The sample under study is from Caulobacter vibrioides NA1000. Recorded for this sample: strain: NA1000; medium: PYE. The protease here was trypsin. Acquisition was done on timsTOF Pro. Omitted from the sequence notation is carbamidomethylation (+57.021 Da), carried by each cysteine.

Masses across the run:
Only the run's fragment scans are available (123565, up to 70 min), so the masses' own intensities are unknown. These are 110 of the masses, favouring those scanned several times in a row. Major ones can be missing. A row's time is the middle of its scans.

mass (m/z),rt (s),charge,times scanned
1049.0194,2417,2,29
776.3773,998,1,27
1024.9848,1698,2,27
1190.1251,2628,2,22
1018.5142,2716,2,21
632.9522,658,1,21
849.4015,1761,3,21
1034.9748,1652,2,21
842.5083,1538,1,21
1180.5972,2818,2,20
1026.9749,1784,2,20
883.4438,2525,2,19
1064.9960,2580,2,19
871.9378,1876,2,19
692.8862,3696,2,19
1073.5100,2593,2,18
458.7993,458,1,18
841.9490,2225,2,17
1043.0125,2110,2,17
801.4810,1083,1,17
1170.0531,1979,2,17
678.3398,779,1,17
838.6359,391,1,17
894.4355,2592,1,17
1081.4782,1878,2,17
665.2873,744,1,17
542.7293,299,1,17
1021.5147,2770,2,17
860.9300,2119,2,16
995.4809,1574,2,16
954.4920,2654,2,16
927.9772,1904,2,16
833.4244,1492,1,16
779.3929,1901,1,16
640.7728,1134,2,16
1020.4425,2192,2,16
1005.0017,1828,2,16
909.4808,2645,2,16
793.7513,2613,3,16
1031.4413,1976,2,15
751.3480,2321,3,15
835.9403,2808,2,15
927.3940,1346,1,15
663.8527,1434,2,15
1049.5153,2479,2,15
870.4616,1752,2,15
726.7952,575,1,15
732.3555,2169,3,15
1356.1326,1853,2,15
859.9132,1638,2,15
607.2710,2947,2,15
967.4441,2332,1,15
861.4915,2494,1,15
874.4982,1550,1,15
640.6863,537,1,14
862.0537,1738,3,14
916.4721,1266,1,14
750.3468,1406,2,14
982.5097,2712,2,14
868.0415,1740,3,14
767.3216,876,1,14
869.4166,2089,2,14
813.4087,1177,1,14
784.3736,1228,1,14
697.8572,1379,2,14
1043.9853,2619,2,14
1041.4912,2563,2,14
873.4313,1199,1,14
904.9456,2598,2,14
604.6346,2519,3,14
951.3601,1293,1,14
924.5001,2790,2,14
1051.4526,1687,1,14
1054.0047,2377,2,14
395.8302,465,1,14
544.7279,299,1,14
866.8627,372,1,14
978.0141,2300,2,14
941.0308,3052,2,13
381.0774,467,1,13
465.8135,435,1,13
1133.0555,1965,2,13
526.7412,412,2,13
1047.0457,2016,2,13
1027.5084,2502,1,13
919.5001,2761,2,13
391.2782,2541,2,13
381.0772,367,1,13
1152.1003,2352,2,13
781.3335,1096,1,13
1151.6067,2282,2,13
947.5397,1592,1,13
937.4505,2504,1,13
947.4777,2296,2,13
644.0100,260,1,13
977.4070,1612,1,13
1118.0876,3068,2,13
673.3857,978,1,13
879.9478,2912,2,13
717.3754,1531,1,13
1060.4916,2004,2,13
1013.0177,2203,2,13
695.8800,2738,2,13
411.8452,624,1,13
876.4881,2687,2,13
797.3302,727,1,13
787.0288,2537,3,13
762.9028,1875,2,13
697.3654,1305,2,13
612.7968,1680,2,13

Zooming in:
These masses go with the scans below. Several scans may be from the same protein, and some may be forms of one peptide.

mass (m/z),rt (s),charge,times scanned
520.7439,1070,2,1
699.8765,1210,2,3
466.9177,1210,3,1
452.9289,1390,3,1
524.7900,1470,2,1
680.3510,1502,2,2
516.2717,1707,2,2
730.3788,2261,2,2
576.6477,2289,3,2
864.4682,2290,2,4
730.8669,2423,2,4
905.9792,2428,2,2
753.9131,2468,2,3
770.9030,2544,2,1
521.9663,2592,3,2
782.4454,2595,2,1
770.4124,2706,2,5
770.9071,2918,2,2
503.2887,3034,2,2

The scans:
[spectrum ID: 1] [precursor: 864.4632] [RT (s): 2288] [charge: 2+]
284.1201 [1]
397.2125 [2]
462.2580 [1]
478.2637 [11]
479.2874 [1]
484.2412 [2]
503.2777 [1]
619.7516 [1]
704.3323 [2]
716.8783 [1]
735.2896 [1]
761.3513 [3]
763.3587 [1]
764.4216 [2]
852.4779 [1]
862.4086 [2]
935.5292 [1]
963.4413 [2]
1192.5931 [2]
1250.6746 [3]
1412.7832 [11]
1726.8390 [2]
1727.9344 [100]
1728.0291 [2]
Peak identities:
m/z 478.2637: y4+
m/z 1412.7832: y13+
m/z 764.4216: y14++ +D
m/z 484.2412: b5+
m/z 852.4779: b8+ +IVR
m/z 1250.6746: b12+
m/z 1727.9344: prec+
Proposed peptides:
* SLDPAIVRPVSDPFSK	more likely than not

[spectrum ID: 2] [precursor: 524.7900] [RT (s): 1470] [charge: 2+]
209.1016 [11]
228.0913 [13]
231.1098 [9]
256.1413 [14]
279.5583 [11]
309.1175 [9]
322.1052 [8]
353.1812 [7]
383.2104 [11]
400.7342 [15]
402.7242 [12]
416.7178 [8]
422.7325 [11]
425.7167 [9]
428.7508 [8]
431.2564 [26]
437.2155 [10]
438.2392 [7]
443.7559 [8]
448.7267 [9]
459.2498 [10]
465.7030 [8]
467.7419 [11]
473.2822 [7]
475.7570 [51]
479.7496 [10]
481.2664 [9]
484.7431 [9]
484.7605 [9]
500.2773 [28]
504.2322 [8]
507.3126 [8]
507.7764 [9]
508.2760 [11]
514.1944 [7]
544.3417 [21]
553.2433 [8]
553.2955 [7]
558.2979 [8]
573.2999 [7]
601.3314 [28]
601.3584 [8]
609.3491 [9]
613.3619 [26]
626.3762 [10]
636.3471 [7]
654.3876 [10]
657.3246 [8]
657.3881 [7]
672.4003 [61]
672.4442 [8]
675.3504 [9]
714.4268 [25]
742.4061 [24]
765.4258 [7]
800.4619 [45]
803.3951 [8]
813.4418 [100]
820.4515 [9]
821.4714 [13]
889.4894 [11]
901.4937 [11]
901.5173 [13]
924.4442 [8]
Peak identities:
m/z 431.2564: y4+
m/z 544.3417: y5+ +L
m/z 672.4003: y6+ +Q
m/z 800.4619: y7+ +Q
m/z 400.7342: y7++
m/z 901.5173: y8+ +T
m/z 231.1098: b2-H2O+
Proposed peptides:
* FTQQLNGLK	almost certain

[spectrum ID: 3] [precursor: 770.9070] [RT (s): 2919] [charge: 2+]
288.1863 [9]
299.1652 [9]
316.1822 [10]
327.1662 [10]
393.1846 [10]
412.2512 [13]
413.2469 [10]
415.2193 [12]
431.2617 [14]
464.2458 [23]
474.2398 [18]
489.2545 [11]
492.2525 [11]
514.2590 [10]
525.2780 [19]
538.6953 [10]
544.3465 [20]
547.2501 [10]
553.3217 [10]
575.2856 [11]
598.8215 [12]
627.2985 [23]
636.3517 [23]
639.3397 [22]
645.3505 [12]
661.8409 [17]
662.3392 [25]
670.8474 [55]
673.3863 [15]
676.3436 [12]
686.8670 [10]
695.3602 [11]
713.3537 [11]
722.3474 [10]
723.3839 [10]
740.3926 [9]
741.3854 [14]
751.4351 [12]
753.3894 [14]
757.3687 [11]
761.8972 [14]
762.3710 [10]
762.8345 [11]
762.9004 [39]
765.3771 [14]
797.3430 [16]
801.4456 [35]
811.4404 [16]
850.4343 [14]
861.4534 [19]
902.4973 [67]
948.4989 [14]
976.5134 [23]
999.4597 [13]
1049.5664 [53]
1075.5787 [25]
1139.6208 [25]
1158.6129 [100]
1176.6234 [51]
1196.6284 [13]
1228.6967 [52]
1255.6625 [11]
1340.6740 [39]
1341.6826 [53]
Peak identities:
m/z 431.2617: y4+
m/z 544.3465: y5+ +L
m/z 673.3863: y6+ +Q[Deamidated]
m/z 801.4456: y7+ +Q
m/z 902.4973: y8+ +T
m/z 1049.5664: y9+ +F
m/z 525.2780: y9++
m/z 1196.6284: y10+ +F
m/z 598.8215: y10++
m/z 1340.6740: y12+ +SG
m/z 670.8474: y12++
m/z 492.2525: b5+
m/z 661.8409: y12-H2O++
m/z 662.3392: y12-NH3++
m/z 327.1662: b4-H2O+
m/z 474.2398: b5-H2O+
m/z 722.3474: b7-H2O+
m/z 761.8972: prec-H2O++
m/z 1341.6826: y12+ M+1
Proposed peptides:
* TVSGFFTQQ[Deamidated]LNGLK	highly likely

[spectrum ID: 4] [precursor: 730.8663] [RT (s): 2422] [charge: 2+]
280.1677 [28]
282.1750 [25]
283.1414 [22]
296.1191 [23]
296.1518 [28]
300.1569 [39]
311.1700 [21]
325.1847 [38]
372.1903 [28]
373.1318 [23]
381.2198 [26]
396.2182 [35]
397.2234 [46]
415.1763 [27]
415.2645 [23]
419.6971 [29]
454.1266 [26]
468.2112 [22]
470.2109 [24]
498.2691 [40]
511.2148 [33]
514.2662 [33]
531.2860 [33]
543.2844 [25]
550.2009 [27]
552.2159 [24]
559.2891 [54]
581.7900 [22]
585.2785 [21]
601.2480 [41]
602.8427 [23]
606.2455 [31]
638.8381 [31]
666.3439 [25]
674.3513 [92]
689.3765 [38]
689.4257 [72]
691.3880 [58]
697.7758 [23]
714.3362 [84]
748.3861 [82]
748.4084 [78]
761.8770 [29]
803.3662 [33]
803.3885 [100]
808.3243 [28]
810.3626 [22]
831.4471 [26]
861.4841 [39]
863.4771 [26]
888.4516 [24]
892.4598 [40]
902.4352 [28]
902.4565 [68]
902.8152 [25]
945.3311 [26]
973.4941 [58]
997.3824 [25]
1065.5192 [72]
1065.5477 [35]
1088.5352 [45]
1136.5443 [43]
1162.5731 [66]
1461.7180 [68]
Peak identities:
m/z 674.3513: y6+
m/z 803.3885: y7+ +Q[Deamidated]
m/z 902.4565: y8+ +V
m/z 1065.5192: y9+ +Y
m/z 1136.5443: y10+ +A
m/z 325.1847: b4+
m/z 396.2182: b5+ +A
m/z 559.2891: b6+ +Y
m/z 902.4352: b9+ +VQ[Deamidated]D
Proposed peptides:
* GGPLAYVQ[Deamidated]DGDVIR	more likely than not

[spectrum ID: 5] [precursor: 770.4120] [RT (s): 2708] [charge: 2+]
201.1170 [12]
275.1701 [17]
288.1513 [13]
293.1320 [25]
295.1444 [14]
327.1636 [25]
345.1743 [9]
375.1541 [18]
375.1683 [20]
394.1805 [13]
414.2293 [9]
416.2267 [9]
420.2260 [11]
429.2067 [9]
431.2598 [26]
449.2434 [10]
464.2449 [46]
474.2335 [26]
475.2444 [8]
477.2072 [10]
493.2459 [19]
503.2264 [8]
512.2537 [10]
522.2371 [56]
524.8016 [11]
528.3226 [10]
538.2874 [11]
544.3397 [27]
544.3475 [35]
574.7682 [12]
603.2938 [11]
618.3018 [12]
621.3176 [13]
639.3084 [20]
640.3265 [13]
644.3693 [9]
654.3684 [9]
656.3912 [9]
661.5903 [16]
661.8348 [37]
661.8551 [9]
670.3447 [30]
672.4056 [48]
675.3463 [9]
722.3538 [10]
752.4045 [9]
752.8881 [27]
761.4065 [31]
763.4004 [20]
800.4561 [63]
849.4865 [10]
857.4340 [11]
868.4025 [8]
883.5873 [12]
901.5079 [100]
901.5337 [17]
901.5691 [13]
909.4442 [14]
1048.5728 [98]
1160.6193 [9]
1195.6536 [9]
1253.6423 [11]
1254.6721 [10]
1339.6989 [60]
Against scan 3, the neutral mass is about 0.99 Da lighter. Recurring here: that scan's y4+ and y5+. Shifted by that mass: scan 3's y6+ to 672.4056, y7+ to 800.4561, y8+ to 901.5079, y9+ to 1048.5728, y10+ to 1195.6536.
Peak identities:
m/z 431.2598: y4+
m/z 544.3475: y5+ +L
m/z 672.4056: y6+ +Q
m/z 800.4561: y7+ +Q
m/z 901.5079: y8+ +T
m/z 1048.5728: y9+ +F
m/z 524.8016: y9++
m/z 1195.6536: y10+ +F
m/z 1339.6989: y12+ +SG
m/z 670.3447: y12++
m/z 288.1513: b3+ +TVS
m/z 345.1743: b4+ +G
m/z 639.3084: b6+ +FF
m/z 414.2293: y4-NH3+
m/z 661.8348: y12-NH3++
m/z 327.1636: b4-H2O+
m/z 474.2335: b5-H2O+
m/z 722.3538: b7-H2O+
m/z 761.4065: prec-H2O++
m/z 295.1444: int. FF
Proposed peptides:
* TVSGFFTQQLNGLK	almost certain

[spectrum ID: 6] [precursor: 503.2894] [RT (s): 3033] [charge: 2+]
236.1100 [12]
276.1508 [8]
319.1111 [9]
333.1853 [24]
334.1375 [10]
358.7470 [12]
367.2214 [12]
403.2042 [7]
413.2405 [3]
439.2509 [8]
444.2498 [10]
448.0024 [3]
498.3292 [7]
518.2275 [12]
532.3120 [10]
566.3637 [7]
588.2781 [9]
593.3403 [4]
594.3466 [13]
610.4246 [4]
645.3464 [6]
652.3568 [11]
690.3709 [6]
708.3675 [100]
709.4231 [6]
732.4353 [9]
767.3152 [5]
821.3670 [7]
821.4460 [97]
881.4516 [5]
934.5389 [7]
Peak identities: no assignments
Proposed peptides: none found

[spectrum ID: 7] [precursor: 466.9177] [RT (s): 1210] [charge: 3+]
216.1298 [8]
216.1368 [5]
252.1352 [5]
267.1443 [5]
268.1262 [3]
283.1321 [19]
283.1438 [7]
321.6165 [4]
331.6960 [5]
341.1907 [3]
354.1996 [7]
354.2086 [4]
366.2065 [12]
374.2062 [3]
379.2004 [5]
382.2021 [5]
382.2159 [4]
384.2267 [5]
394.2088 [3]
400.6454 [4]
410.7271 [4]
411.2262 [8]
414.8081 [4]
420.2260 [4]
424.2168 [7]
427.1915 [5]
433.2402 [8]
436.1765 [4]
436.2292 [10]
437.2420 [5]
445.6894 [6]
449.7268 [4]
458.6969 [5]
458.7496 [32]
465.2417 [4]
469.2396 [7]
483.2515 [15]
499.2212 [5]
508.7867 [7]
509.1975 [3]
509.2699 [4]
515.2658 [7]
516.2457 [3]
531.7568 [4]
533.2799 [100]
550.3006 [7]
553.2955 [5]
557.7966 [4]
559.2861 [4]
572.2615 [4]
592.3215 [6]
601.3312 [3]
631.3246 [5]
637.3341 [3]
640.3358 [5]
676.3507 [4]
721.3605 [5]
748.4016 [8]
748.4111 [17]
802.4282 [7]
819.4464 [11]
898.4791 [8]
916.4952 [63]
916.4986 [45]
Peak identities:
m/z 436.2292: y4+
m/z 533.2799: y5+ +P
m/z 267.1443: y5++
m/z 748.4111: y7+ +SK
m/z 819.4464: y8+ +A
m/z 916.4986: y9+ +P
m/z 458.7496: y9++
m/z 433.2402: y13+++
m/z 483.2515: b5+
m/z 802.4282: y8-NH3+
m/z 898.4791: y9-H2O+
m/z 592.3215: y12-NH3++
m/z 252.1352: b3-H2O+
m/z 465.2417: b5-H2O+
m/z 721.3605: b8-NH3+
m/z 550.3006: int. PANVPA
Proposed peptides:
* TPANVPASKPGFGR	highly likely

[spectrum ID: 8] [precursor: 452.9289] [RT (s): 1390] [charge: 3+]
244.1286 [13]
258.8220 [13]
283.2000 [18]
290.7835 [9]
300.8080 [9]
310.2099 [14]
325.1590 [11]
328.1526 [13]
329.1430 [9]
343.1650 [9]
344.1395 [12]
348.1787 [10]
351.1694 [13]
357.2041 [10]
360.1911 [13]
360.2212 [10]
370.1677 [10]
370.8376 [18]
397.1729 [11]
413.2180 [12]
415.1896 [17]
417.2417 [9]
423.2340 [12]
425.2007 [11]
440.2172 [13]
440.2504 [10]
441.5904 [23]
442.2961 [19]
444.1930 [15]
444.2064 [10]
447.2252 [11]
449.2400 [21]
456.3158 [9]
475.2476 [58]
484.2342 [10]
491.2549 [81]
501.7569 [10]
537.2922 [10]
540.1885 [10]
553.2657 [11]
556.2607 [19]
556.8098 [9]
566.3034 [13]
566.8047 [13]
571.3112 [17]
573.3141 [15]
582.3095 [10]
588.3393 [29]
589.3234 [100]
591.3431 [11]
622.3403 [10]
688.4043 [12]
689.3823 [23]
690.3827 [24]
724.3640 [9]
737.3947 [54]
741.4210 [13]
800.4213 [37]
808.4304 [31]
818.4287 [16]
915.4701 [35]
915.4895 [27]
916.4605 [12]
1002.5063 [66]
Peak identities:
m/z 360.2212: y3+ +NVK
m/z 475.2476: y4+ +D
m/z 588.3393: y5+ +L
m/z 689.3823: y6+ +T
m/z 818.4287: y7+ +E
m/z 915.4701: y8+ +P
m/z 1002.5063: y9+ +S
m/z 501.7569: y9++
m/z 622.3403: y11++ +IK
m/z 442.2961: b4+
m/z 571.3112: y5-NH3+
m/z 800.4213: y7-H2O+
m/z 449.2400: y8-H2O++
m/z 556.8098: y10-H2O++
m/z 329.1430: int. DNV
m/z 444.2064: int. TLDN
m/z 556.2607: int. PETLD
Proposed peptides:
* IIKSPETLDNVK	almost certain

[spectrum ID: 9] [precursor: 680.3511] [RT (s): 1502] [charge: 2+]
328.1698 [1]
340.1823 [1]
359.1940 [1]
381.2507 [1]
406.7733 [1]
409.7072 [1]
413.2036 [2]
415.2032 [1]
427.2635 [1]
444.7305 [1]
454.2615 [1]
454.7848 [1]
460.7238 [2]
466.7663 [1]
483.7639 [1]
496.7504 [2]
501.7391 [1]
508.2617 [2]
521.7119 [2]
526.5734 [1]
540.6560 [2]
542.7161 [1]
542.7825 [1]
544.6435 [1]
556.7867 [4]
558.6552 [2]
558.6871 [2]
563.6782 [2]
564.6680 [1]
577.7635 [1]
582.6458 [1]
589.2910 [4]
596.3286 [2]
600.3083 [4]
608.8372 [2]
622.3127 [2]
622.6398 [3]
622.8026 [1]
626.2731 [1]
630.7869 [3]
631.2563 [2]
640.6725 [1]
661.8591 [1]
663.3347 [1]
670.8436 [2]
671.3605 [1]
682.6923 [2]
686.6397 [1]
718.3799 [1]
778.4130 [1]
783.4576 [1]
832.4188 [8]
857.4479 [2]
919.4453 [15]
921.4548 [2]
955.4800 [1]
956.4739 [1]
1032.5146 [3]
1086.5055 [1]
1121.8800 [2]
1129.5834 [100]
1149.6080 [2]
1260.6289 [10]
Peak identities:
m/z 589.2910: y5+
m/z 359.1940: y6++ +K
m/z 832.4188: y7+ +D
m/z 919.4453: y8+ +S
m/z 1032.5146: y9+ +I
m/z 1129.5834: y10+ +P
m/z 1260.6289: y11+ +M
m/z 328.1698: b3+ +VMP
m/z 508.2617: y9-NH3++
m/z 556.7867: y10-NH3++
m/z 622.3127: y11-NH3++
m/z 413.2036: int. PISD
Proposed peptides:
* VMPISDKLEGDR	almost certain

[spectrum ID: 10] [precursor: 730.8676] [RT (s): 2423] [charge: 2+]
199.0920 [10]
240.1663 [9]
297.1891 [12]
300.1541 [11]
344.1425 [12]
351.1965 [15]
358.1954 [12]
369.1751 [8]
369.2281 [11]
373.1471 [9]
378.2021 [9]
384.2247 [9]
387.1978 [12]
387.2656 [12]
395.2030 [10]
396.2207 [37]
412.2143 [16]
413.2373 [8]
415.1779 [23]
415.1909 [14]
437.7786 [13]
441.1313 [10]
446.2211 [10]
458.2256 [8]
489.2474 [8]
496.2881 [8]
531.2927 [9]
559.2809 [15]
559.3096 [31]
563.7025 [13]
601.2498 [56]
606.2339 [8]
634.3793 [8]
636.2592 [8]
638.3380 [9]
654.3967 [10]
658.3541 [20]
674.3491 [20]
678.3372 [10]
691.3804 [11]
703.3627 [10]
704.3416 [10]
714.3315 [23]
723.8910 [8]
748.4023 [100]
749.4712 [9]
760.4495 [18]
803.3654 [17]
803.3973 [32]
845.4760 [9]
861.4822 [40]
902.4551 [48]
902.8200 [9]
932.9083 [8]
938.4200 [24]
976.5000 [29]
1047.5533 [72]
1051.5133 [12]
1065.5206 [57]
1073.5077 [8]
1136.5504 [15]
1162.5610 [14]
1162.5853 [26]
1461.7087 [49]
Peak identities:
m/z 387.2656: y3+ +VIR
m/z 559.3096: y5+ +GD
m/z 674.3491: y6+ +D
m/z 803.3973: y7+ +Q[Deamidated]
m/z 902.4551: y8+ +V
m/z 1065.5206: y9+ +Y
m/z 1136.5504: y10+ +A
m/z 396.2207: b5+
m/z 559.2809: b6+ +Y
m/z 658.3541: b7+ +V
m/z 531.2927: a6+
m/z 344.1425: int. VQ[Deamidated]D
Proposed peptides:
* GGPLAYVQ[Deamidated]DGDVIR	almost certain

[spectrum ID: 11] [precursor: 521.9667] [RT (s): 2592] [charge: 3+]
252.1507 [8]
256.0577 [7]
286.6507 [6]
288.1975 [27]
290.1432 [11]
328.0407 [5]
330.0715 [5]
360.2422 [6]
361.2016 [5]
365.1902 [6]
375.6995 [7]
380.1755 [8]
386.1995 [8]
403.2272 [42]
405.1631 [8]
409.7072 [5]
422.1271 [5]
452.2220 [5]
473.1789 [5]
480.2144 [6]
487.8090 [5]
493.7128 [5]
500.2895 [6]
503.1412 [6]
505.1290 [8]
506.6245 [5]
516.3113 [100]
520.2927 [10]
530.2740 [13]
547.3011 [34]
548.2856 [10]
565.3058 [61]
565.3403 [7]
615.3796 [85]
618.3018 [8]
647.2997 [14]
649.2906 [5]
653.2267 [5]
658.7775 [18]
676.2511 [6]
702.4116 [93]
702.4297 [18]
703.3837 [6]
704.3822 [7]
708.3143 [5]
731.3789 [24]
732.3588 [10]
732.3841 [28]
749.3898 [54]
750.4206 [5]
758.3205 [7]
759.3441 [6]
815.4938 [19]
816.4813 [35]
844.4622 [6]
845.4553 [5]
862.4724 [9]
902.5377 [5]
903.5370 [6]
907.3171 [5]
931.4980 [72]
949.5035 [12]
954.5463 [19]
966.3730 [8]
Peak identities:
m/z 290.1432: y2+ +DR
m/z 403.2272: y3+ +L
m/z 516.3113: y4+ +L
m/z 615.3796: y5+ +V
m/z 702.4116: y6+ +S
m/z 815.4938: y7+ +I
m/z 500.2895: y9++ +PS
m/z 365.1902: b3+ +LHN
m/z 565.3058: b5+ +LS
m/z 749.3898: b7+ +PS
m/z 862.4724: b8+ +I
m/z 949.5035: b9+ +S
m/z 386.1995: y3-NH3+
m/z 547.3011: b5-H2O+
m/z 731.3789: b7-H2O+
m/z 732.3588: b7-NH3+
m/z 844.4622: b8-H2O+
m/z 931.4980: b9-H2O+
m/z 452.2220: int. HNLS
Proposed peptides:
* LHNLSPSISVLLDR	almost certain

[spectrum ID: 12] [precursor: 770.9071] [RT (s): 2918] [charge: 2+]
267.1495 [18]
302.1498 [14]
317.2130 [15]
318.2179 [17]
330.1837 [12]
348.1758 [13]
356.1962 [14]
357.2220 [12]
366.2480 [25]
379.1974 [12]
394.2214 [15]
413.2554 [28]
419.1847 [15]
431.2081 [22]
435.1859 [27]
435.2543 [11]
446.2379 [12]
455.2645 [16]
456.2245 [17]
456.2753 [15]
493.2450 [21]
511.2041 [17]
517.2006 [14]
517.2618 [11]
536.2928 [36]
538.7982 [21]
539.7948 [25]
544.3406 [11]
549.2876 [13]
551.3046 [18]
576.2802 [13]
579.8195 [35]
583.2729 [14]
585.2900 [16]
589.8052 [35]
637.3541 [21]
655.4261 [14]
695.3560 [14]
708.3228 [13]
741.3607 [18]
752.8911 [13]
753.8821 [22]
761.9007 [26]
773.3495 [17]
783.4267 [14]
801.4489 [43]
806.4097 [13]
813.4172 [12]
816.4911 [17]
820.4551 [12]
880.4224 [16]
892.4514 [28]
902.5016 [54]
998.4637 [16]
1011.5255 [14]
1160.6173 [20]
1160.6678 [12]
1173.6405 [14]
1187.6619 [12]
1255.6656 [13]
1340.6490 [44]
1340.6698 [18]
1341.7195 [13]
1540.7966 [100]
Peak identities:
m/z 317.2130: y3+ +GLK
m/z 544.3406: y5+ +LN
m/z 801.4489: y7+ +Q[Deamidated]Q
m/z 902.5016: y8+ +T
m/z 1340.6698: y12+
m/z 589.8052: y10-H2O++
m/z 761.9007: prec-H2O++
m/z 1540.7966: prec+
Proposed peptides:
* TVSGFFTQ[Deamidated]QLNGLK	about even
* TVSGFFTQQ[Deamidated]LNGLK	less likely

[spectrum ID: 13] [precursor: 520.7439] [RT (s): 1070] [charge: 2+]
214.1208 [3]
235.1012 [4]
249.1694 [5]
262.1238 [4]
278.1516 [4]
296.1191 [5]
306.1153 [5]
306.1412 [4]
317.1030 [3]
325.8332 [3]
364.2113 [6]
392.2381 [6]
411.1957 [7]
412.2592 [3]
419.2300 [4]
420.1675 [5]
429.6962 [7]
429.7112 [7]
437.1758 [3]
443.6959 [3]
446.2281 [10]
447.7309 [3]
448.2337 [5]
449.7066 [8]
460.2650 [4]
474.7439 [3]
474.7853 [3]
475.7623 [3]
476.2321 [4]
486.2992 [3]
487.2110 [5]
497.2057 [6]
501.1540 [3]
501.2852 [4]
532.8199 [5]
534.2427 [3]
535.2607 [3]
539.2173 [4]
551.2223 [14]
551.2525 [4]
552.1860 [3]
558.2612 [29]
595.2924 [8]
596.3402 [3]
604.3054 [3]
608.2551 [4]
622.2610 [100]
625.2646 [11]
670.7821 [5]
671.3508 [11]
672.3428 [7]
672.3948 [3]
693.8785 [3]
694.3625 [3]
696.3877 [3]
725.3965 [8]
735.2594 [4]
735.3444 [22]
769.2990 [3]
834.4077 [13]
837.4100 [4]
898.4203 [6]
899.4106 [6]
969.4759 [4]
Peak identities:
m/z 437.1758: y3+ +M[Oxidation]DR
m/z 551.2223: y4+ +N
m/z 622.2610: y5+ +A
m/z 735.3444: y6+ +L
m/z 898.4203: y7+ +Y
m/z 449.7066: y7++
m/z 306.1412: b3+ +AAY
m/z 419.2300: b4+ +L
m/z 604.3054: b6+ +AN
m/z 558.2612: y5-CH4SO+
m/z 834.4077: y7-CH4SO+
m/z 278.1516: a3+
Proposed peptides:
* AAYLANM[Oxidation]DR	almost certain

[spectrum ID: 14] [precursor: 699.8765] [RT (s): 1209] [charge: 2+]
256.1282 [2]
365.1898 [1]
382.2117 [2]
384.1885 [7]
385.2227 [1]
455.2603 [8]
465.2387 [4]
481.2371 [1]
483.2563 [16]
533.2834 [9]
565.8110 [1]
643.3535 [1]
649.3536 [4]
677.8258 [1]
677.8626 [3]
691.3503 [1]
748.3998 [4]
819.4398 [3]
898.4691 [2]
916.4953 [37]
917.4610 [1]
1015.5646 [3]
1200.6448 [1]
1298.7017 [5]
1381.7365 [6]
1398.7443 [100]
The same neutral mass as scan 7, in a different charge state and at about the same time. The peaks in common include that scan's b5+, y5+, y7+, y8+ and y9+.
Peak identities:
m/z 533.2834: y5+
m/z 748.3998: y7+ +SK
m/z 819.4398: y8+ +A
m/z 916.4953: y9+ +P
m/z 1015.5646: y10+ +V
m/z 1200.6448: y12+ +AN
m/z 649.3536: y13++ +P
m/z 384.1885: b4+
m/z 483.2563: b5+ +V
m/z 465.2387: b5-H2O+
m/z 455.2603: a5+
m/z 1398.7443: prec+
m/z 256.1282: int. PAS
Proposed peptides:
* TPANVPASKPGFGR	almost certain

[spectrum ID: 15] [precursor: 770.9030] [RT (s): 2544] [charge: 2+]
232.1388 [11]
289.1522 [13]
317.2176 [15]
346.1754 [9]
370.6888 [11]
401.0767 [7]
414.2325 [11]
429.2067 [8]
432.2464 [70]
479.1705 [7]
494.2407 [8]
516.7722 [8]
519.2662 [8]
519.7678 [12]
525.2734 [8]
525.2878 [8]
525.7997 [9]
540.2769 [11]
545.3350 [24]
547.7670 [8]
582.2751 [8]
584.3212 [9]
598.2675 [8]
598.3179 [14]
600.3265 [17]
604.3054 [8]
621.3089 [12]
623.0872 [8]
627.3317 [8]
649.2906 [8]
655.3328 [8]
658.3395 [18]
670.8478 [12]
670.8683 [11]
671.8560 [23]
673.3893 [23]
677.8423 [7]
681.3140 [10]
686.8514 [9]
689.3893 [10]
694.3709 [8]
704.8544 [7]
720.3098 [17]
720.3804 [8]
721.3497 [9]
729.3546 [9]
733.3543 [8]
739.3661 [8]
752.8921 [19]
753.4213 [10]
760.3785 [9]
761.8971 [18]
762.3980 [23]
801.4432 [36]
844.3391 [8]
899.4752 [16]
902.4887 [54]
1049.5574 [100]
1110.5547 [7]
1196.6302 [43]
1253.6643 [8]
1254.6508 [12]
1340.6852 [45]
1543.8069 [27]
The same precursor as scan 3, but 6 min earlier. A modification may sit on another residue here, which would move the fragments between the two sites. The peaks in common include that scan's y6+, y7+, y8+, y9+, y9++, y10+, y12+ and y12++.
Peak identities:
m/z 317.2176: y3+ +GLK
m/z 432.2464: y4+ +N[Deamidated]
m/z 545.3350: y5+ +L
m/z 673.3893: y6+ +Q
m/z 801.4432: y7+ +Q
m/z 902.4887: y8+ +T
m/z 1049.5574: y9+ +F
m/z 525.2878: y9++
m/z 1196.6302: y10+ +F
m/z 1253.6643: y11+ +G
m/z 627.3317: y11++
m/z 1340.6852: y12+ +S
m/z 670.8478: y12++
m/z 720.3804: y13++ +V
m/z 414.2325: y4-H2O+
m/z 516.7722: y9-NH3++
m/z 621.3089: b6-H2O+
m/z 761.8971: prec-H2O++
m/z 762.3980: prec-NH3++
Proposed peptides:
* TVSGFFTQQLN[Deamidated]GLK	almost certain

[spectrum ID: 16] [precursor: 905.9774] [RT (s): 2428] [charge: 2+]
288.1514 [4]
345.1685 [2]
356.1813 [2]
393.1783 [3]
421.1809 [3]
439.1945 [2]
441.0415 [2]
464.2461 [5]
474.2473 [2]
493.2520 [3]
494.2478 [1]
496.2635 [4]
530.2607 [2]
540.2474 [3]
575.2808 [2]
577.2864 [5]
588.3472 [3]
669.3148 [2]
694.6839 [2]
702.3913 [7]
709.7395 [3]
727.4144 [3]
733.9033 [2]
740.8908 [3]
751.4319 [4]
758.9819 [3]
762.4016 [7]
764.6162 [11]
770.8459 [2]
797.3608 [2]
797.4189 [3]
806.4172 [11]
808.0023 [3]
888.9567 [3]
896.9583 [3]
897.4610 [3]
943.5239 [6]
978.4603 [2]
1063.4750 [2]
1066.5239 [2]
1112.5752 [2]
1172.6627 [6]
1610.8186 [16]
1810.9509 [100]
Relative to scan 5, the neutral mass is about 271.13 Da heavier. Shared peaks include scan 5's b3+. Moved by the same mass: scan 5's y4+ to 702.3913 (y6+ here), y6+ to 943.5239 (y8+ here), y12+ to 1610.8186 (y14+ here).
Peak identities:
m/z 588.3472: y5+
m/z 702.3913: y6+ +N
m/z 943.5239: y8+ +QL
m/z 733.9033: y12++
m/z 762.4016: y13++ +G
m/z 1610.8186: y14+ +S
m/z 288.1514: b3+ +TVS
m/z 797.4189: y14-NH3++
m/z 978.4603: b9-H2O+
m/z 896.9583: prec-H2O++
m/z 897.4610: prec-NH3++
m/z 1810.9509: prec+
m/z 439.1945: int. SGFF
Proposed peptides:
* TVSGFFTQQLNGLKDR	highly likely

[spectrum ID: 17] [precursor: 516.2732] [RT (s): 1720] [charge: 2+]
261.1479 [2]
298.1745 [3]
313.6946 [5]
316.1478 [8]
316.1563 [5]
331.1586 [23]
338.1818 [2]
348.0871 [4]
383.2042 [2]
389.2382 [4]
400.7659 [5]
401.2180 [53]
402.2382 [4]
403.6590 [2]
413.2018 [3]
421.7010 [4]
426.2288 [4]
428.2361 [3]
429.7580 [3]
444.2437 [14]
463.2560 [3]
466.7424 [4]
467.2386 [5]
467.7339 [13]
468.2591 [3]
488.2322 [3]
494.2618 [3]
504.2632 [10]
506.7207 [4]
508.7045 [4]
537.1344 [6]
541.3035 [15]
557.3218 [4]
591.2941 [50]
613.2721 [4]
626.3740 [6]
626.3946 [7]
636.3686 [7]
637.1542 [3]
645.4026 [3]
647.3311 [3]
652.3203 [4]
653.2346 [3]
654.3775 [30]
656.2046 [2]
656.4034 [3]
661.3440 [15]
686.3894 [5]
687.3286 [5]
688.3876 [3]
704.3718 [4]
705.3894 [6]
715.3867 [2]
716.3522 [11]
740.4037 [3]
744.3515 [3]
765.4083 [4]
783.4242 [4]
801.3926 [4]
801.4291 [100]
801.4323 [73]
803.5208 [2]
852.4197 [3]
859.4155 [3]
Against scan 9, this peptide measures about 328.16 Da lighter. Moved by the same mass: that scan's y7+ to 504.2632 (y4+ here), y8+ to 591.2941 (y5+ here), y9+ to 704.3718 (y6+ here), y10+ to 801.4323 (y7+ here).
Peak identities:
m/z 261.1479: y2+ +LE
m/z 389.2382: y3+ +K
m/z 504.2632: y4+ +D
m/z 591.2941: y5+ +S
m/z 704.3718: y6+ +I
m/z 801.4323: y7+ +P
m/z 401.2180: y7++
m/z 466.7424: y8++ +M
m/z 783.4242: y7-H2O+
m/z 298.1745: int. PIS
m/z 316.1478: int. ISD
m/z 331.1586: int. SDK
m/z 413.2018: int. PISD
m/z 444.2437: int. ISDK
m/z 654.3775: int. PISDKL
Proposed peptides:
* VMPISDKLE	almost certain

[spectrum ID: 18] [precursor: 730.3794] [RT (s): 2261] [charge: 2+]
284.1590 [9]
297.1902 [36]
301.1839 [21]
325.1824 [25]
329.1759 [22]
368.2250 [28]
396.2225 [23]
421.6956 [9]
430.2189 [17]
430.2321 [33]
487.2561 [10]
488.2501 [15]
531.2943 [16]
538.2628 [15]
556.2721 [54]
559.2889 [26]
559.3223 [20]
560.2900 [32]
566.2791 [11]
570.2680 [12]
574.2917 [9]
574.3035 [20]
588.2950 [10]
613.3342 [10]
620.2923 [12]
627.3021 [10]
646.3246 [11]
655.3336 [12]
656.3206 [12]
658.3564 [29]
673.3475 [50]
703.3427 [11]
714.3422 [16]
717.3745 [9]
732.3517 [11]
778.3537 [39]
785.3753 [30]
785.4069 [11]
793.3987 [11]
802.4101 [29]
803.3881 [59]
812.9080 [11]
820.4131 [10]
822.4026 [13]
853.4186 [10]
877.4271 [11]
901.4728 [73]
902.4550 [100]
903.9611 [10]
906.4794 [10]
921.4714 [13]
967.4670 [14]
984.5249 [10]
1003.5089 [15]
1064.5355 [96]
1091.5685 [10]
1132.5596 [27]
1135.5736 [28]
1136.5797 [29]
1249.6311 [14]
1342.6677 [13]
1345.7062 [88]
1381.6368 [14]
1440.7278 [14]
Relative to scan 10, this peptide measures about 0.98 Da lighter. Shared peaks include that scan's b5+, b6+, b7+ and y5+. Moved by the same mass: scan 10's y7+ to 802.4101, y8+ to 901.4728, y9+ to 1064.5355, y10+ to 1135.5736.
Peak identities:
m/z 559.3223: y5+
m/z 802.4101: y7+ +QD
m/z 901.4728: y8+ +V
m/z 1064.5355: y9+ +Y
m/z 1135.5736: y10+ +A
m/z 1345.7062: y12+ +PL
m/z 673.3475: y12++
m/z 325.1824: b4+
m/z 396.2225: b5+ +A
m/z 559.2889: b6+ +Y
m/z 658.3564: b7+ +V
m/z 785.3753: y7-NH3+
m/z 297.1902: a4+
m/z 531.2943: a6+
m/z 1136.5797: y10+ M+1
Proposed peptides:
* GGPLAYVQDGDVIR	highly likely

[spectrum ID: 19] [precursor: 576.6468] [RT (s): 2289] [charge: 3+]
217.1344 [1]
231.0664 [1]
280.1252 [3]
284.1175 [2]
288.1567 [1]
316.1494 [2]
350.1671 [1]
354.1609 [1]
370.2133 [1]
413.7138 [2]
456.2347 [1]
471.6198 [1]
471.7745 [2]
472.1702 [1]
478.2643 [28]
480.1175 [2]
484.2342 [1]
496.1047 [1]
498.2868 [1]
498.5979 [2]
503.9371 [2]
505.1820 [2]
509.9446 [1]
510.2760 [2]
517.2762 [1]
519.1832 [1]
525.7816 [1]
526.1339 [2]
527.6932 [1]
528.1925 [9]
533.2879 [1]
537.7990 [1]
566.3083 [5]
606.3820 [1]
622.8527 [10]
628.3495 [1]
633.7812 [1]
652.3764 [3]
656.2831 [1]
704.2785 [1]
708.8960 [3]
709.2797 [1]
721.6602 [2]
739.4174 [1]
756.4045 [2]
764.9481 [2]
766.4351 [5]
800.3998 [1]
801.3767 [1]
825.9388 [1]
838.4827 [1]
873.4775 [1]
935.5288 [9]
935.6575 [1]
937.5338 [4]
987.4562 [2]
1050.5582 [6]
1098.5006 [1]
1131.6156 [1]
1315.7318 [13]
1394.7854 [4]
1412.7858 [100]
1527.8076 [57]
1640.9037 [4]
Peak identities:
m/z 478.2643: y4+
m/z 1131.6156: y10+
m/z 566.3083: y10++
m/z 622.8527: y11++ +I
m/z 1315.7318: y12+ +A
m/z 1412.7858: y13+ +P
m/z 1527.8076: y14+ +D
m/z 509.9446: y14+++
m/z 1640.9037: y15+ +L
m/z 316.1494: b3+ +SLD
m/z 484.2342: b5+ +PA
m/z 1394.7854: y13-H2O+
m/z 288.1567: a3+
m/z 510.2760: y14+++ M+1
Proposed peptides:
* SLDPAIVRPVSDPFSK	highly likely

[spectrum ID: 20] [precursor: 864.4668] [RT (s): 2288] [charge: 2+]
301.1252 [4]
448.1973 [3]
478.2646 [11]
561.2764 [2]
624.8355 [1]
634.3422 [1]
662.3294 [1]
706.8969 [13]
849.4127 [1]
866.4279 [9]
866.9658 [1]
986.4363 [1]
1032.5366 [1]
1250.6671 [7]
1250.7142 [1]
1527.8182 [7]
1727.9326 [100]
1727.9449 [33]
Peak identities:
m/z 478.2646: y4+
m/z 1032.5366: y9+
m/z 706.8969: y13++
m/z 1527.8182: y14+ +D
m/z 1250.6671: b12+
m/z 1727.9326: prec+
Proposed peptides:
* SLDPAIVRPVSDPFSK	highly likely

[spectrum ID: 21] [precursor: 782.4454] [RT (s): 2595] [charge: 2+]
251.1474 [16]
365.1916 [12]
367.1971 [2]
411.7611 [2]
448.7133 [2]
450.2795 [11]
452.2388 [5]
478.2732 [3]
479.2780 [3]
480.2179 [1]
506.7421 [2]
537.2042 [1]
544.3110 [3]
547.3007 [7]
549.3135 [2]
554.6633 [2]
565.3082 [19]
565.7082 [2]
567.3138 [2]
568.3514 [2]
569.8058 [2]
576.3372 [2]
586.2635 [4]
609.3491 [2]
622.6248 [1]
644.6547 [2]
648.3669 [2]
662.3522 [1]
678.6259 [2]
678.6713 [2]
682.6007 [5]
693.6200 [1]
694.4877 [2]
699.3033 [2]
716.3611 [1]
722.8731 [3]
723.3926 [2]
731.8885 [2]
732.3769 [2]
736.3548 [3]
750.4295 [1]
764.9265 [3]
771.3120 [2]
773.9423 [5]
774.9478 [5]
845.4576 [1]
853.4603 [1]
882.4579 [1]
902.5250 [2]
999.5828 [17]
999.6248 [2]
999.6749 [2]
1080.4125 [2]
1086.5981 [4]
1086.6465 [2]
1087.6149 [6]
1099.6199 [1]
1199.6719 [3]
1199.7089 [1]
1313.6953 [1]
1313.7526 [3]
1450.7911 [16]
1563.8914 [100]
Peak identities:
m/z 902.5250: y8+
m/z 999.5828: y9+ +P
m/z 1086.5981: y10+ +S
m/z 1199.7089: y11+ +L
m/z 1313.7526: y12+ +N
m/z 1450.7911: y13+ +H
m/z 251.1474: b2+ +LH
m/z 365.1916: b3+ +N
m/z 478.2732: b4+ +L
m/z 565.3082: b5+ +S
m/z 662.3522: b6+ +P
m/z 648.3669: y12-H2O++
m/z 547.3007: b5-H2O+
m/z 732.3769: b7-NH3+
m/z 845.4576: b8-NH3+
m/z 450.2795: a4+
m/z 773.9423: prec-NH3++
Proposed peptides:
* LHNLSPSISVLLDR	highly likely

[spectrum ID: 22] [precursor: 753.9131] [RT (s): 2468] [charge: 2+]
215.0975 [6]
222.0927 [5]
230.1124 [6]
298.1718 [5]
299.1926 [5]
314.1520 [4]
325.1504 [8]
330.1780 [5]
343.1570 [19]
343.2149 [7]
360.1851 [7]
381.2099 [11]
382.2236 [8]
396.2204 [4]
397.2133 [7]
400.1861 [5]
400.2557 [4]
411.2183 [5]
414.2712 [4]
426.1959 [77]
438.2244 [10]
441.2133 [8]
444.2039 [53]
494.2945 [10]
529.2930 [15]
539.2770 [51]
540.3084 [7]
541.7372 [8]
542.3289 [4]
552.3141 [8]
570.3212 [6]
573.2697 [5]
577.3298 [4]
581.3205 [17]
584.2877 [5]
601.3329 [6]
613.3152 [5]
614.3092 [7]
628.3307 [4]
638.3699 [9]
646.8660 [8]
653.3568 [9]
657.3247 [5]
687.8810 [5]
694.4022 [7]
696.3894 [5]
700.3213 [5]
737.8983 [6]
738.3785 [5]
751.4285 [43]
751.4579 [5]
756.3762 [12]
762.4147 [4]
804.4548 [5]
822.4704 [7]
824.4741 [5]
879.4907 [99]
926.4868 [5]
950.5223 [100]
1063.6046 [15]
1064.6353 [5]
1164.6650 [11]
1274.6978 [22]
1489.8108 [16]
Peak identities:
m/z 381.2099: y3+ +YAK
m/z 494.2945: y4+ +L
m/z 581.3205: y5+ +S
m/z 694.4022: y6+ +L
m/z 751.4285: y7+ +G
m/z 822.4704: y8+ +A
m/z 879.4907: y9+ +G
m/z 950.5223: y10+ +A
m/z 1063.6046: y11+ +I
m/z 1164.6650: y12+ +T
m/z 646.8660: y13++ +Q
m/z 696.3894: y14++ +V
m/z 215.0975: b2+ +DV
m/z 343.1570: b3+ +Q
m/z 444.2039: b4+ +T
m/z 628.3307: b6+ +IA
m/z 756.3762: b8+ +GA
m/z 926.4868: b10+ +GL
m/z 804.4548: y8-H2O+
m/z 1274.6978: y13-H2O+
m/z 687.8810: y14-NH3++
m/z 325.1504: b3-H2O+
m/z 426.1959: b4-H2O+
m/z 539.2770: b5-H2O+
m/z 738.3785: b8-H2O+
m/z 230.1124: int. QT
Proposed peptides:
* DVQTIAGAGLSLYAK	almost certain

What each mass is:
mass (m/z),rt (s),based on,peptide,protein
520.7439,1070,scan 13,AAYLANM[Oxidation]DR,edd
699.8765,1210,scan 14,TPANVPASKPGFGR,edd
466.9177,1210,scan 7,TPANVPASKPGFGR,edd
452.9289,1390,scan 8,IIKSPETLDNVK,argD2
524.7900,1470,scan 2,FTQQLNGLK,argD2
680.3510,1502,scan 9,VMPISDKLEGDR,Tellurium resistance protein terC (A0A0H3CD83)
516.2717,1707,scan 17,VMPISDKLE,Tellurium resistance protein terC (A0A0H3CD83)
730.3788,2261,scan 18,GGPLAYVQDGDVIR,edd
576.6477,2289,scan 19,SLDPAIVRPVSDPFSK,edd
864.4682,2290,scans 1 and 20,SLDPAIVRPVSDPFSK,edd
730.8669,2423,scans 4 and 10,GGPLAYVQ[Deamidated]DGDVIR,edd
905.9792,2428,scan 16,TVSGFFTQQLNGLKDR,argD2
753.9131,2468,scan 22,DVQTIAGAGLSLYAK,edd
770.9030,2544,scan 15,TVSGFFTQQLN[Deamidated]GLK,argD2
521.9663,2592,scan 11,LHNLSPSISVLLDR,edd
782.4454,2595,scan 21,LHNLSPSISVLLDR,edd
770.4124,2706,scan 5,TVSGFFTQQLNGLK,argD2
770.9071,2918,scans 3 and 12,TVSGFFTQQ[Deamidated]LNGLK,argD2
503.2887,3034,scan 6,unlabelled,-

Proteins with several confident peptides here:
- Scans 2, 3, 5, 8, 15 and 16: 4 peptides of Acetylornithine aminotransferase 2 (argD2, Q9A652). These scans cover residues 300-327 of its 405 residues. Scan 12 may belong here too.
- Scans 7, 10, 11, 13, 14, 18, 19, 20, 21 and 22: 6 peptides of Phosphogluconate dehydratase (edd, A0A0H3CB86). These scans cover residues 23-31, 371-385, 403-418, 489-502, 534-547 and 568-581 of its 602 residues. Scans 1 and 4 may belong here too.
- Scans 9 and 17: 2 peptides of Tellurium resistance protein terC (CCNA_03796, A0A0H3CD83). These scans cover residues 181-192 of its 336 residues.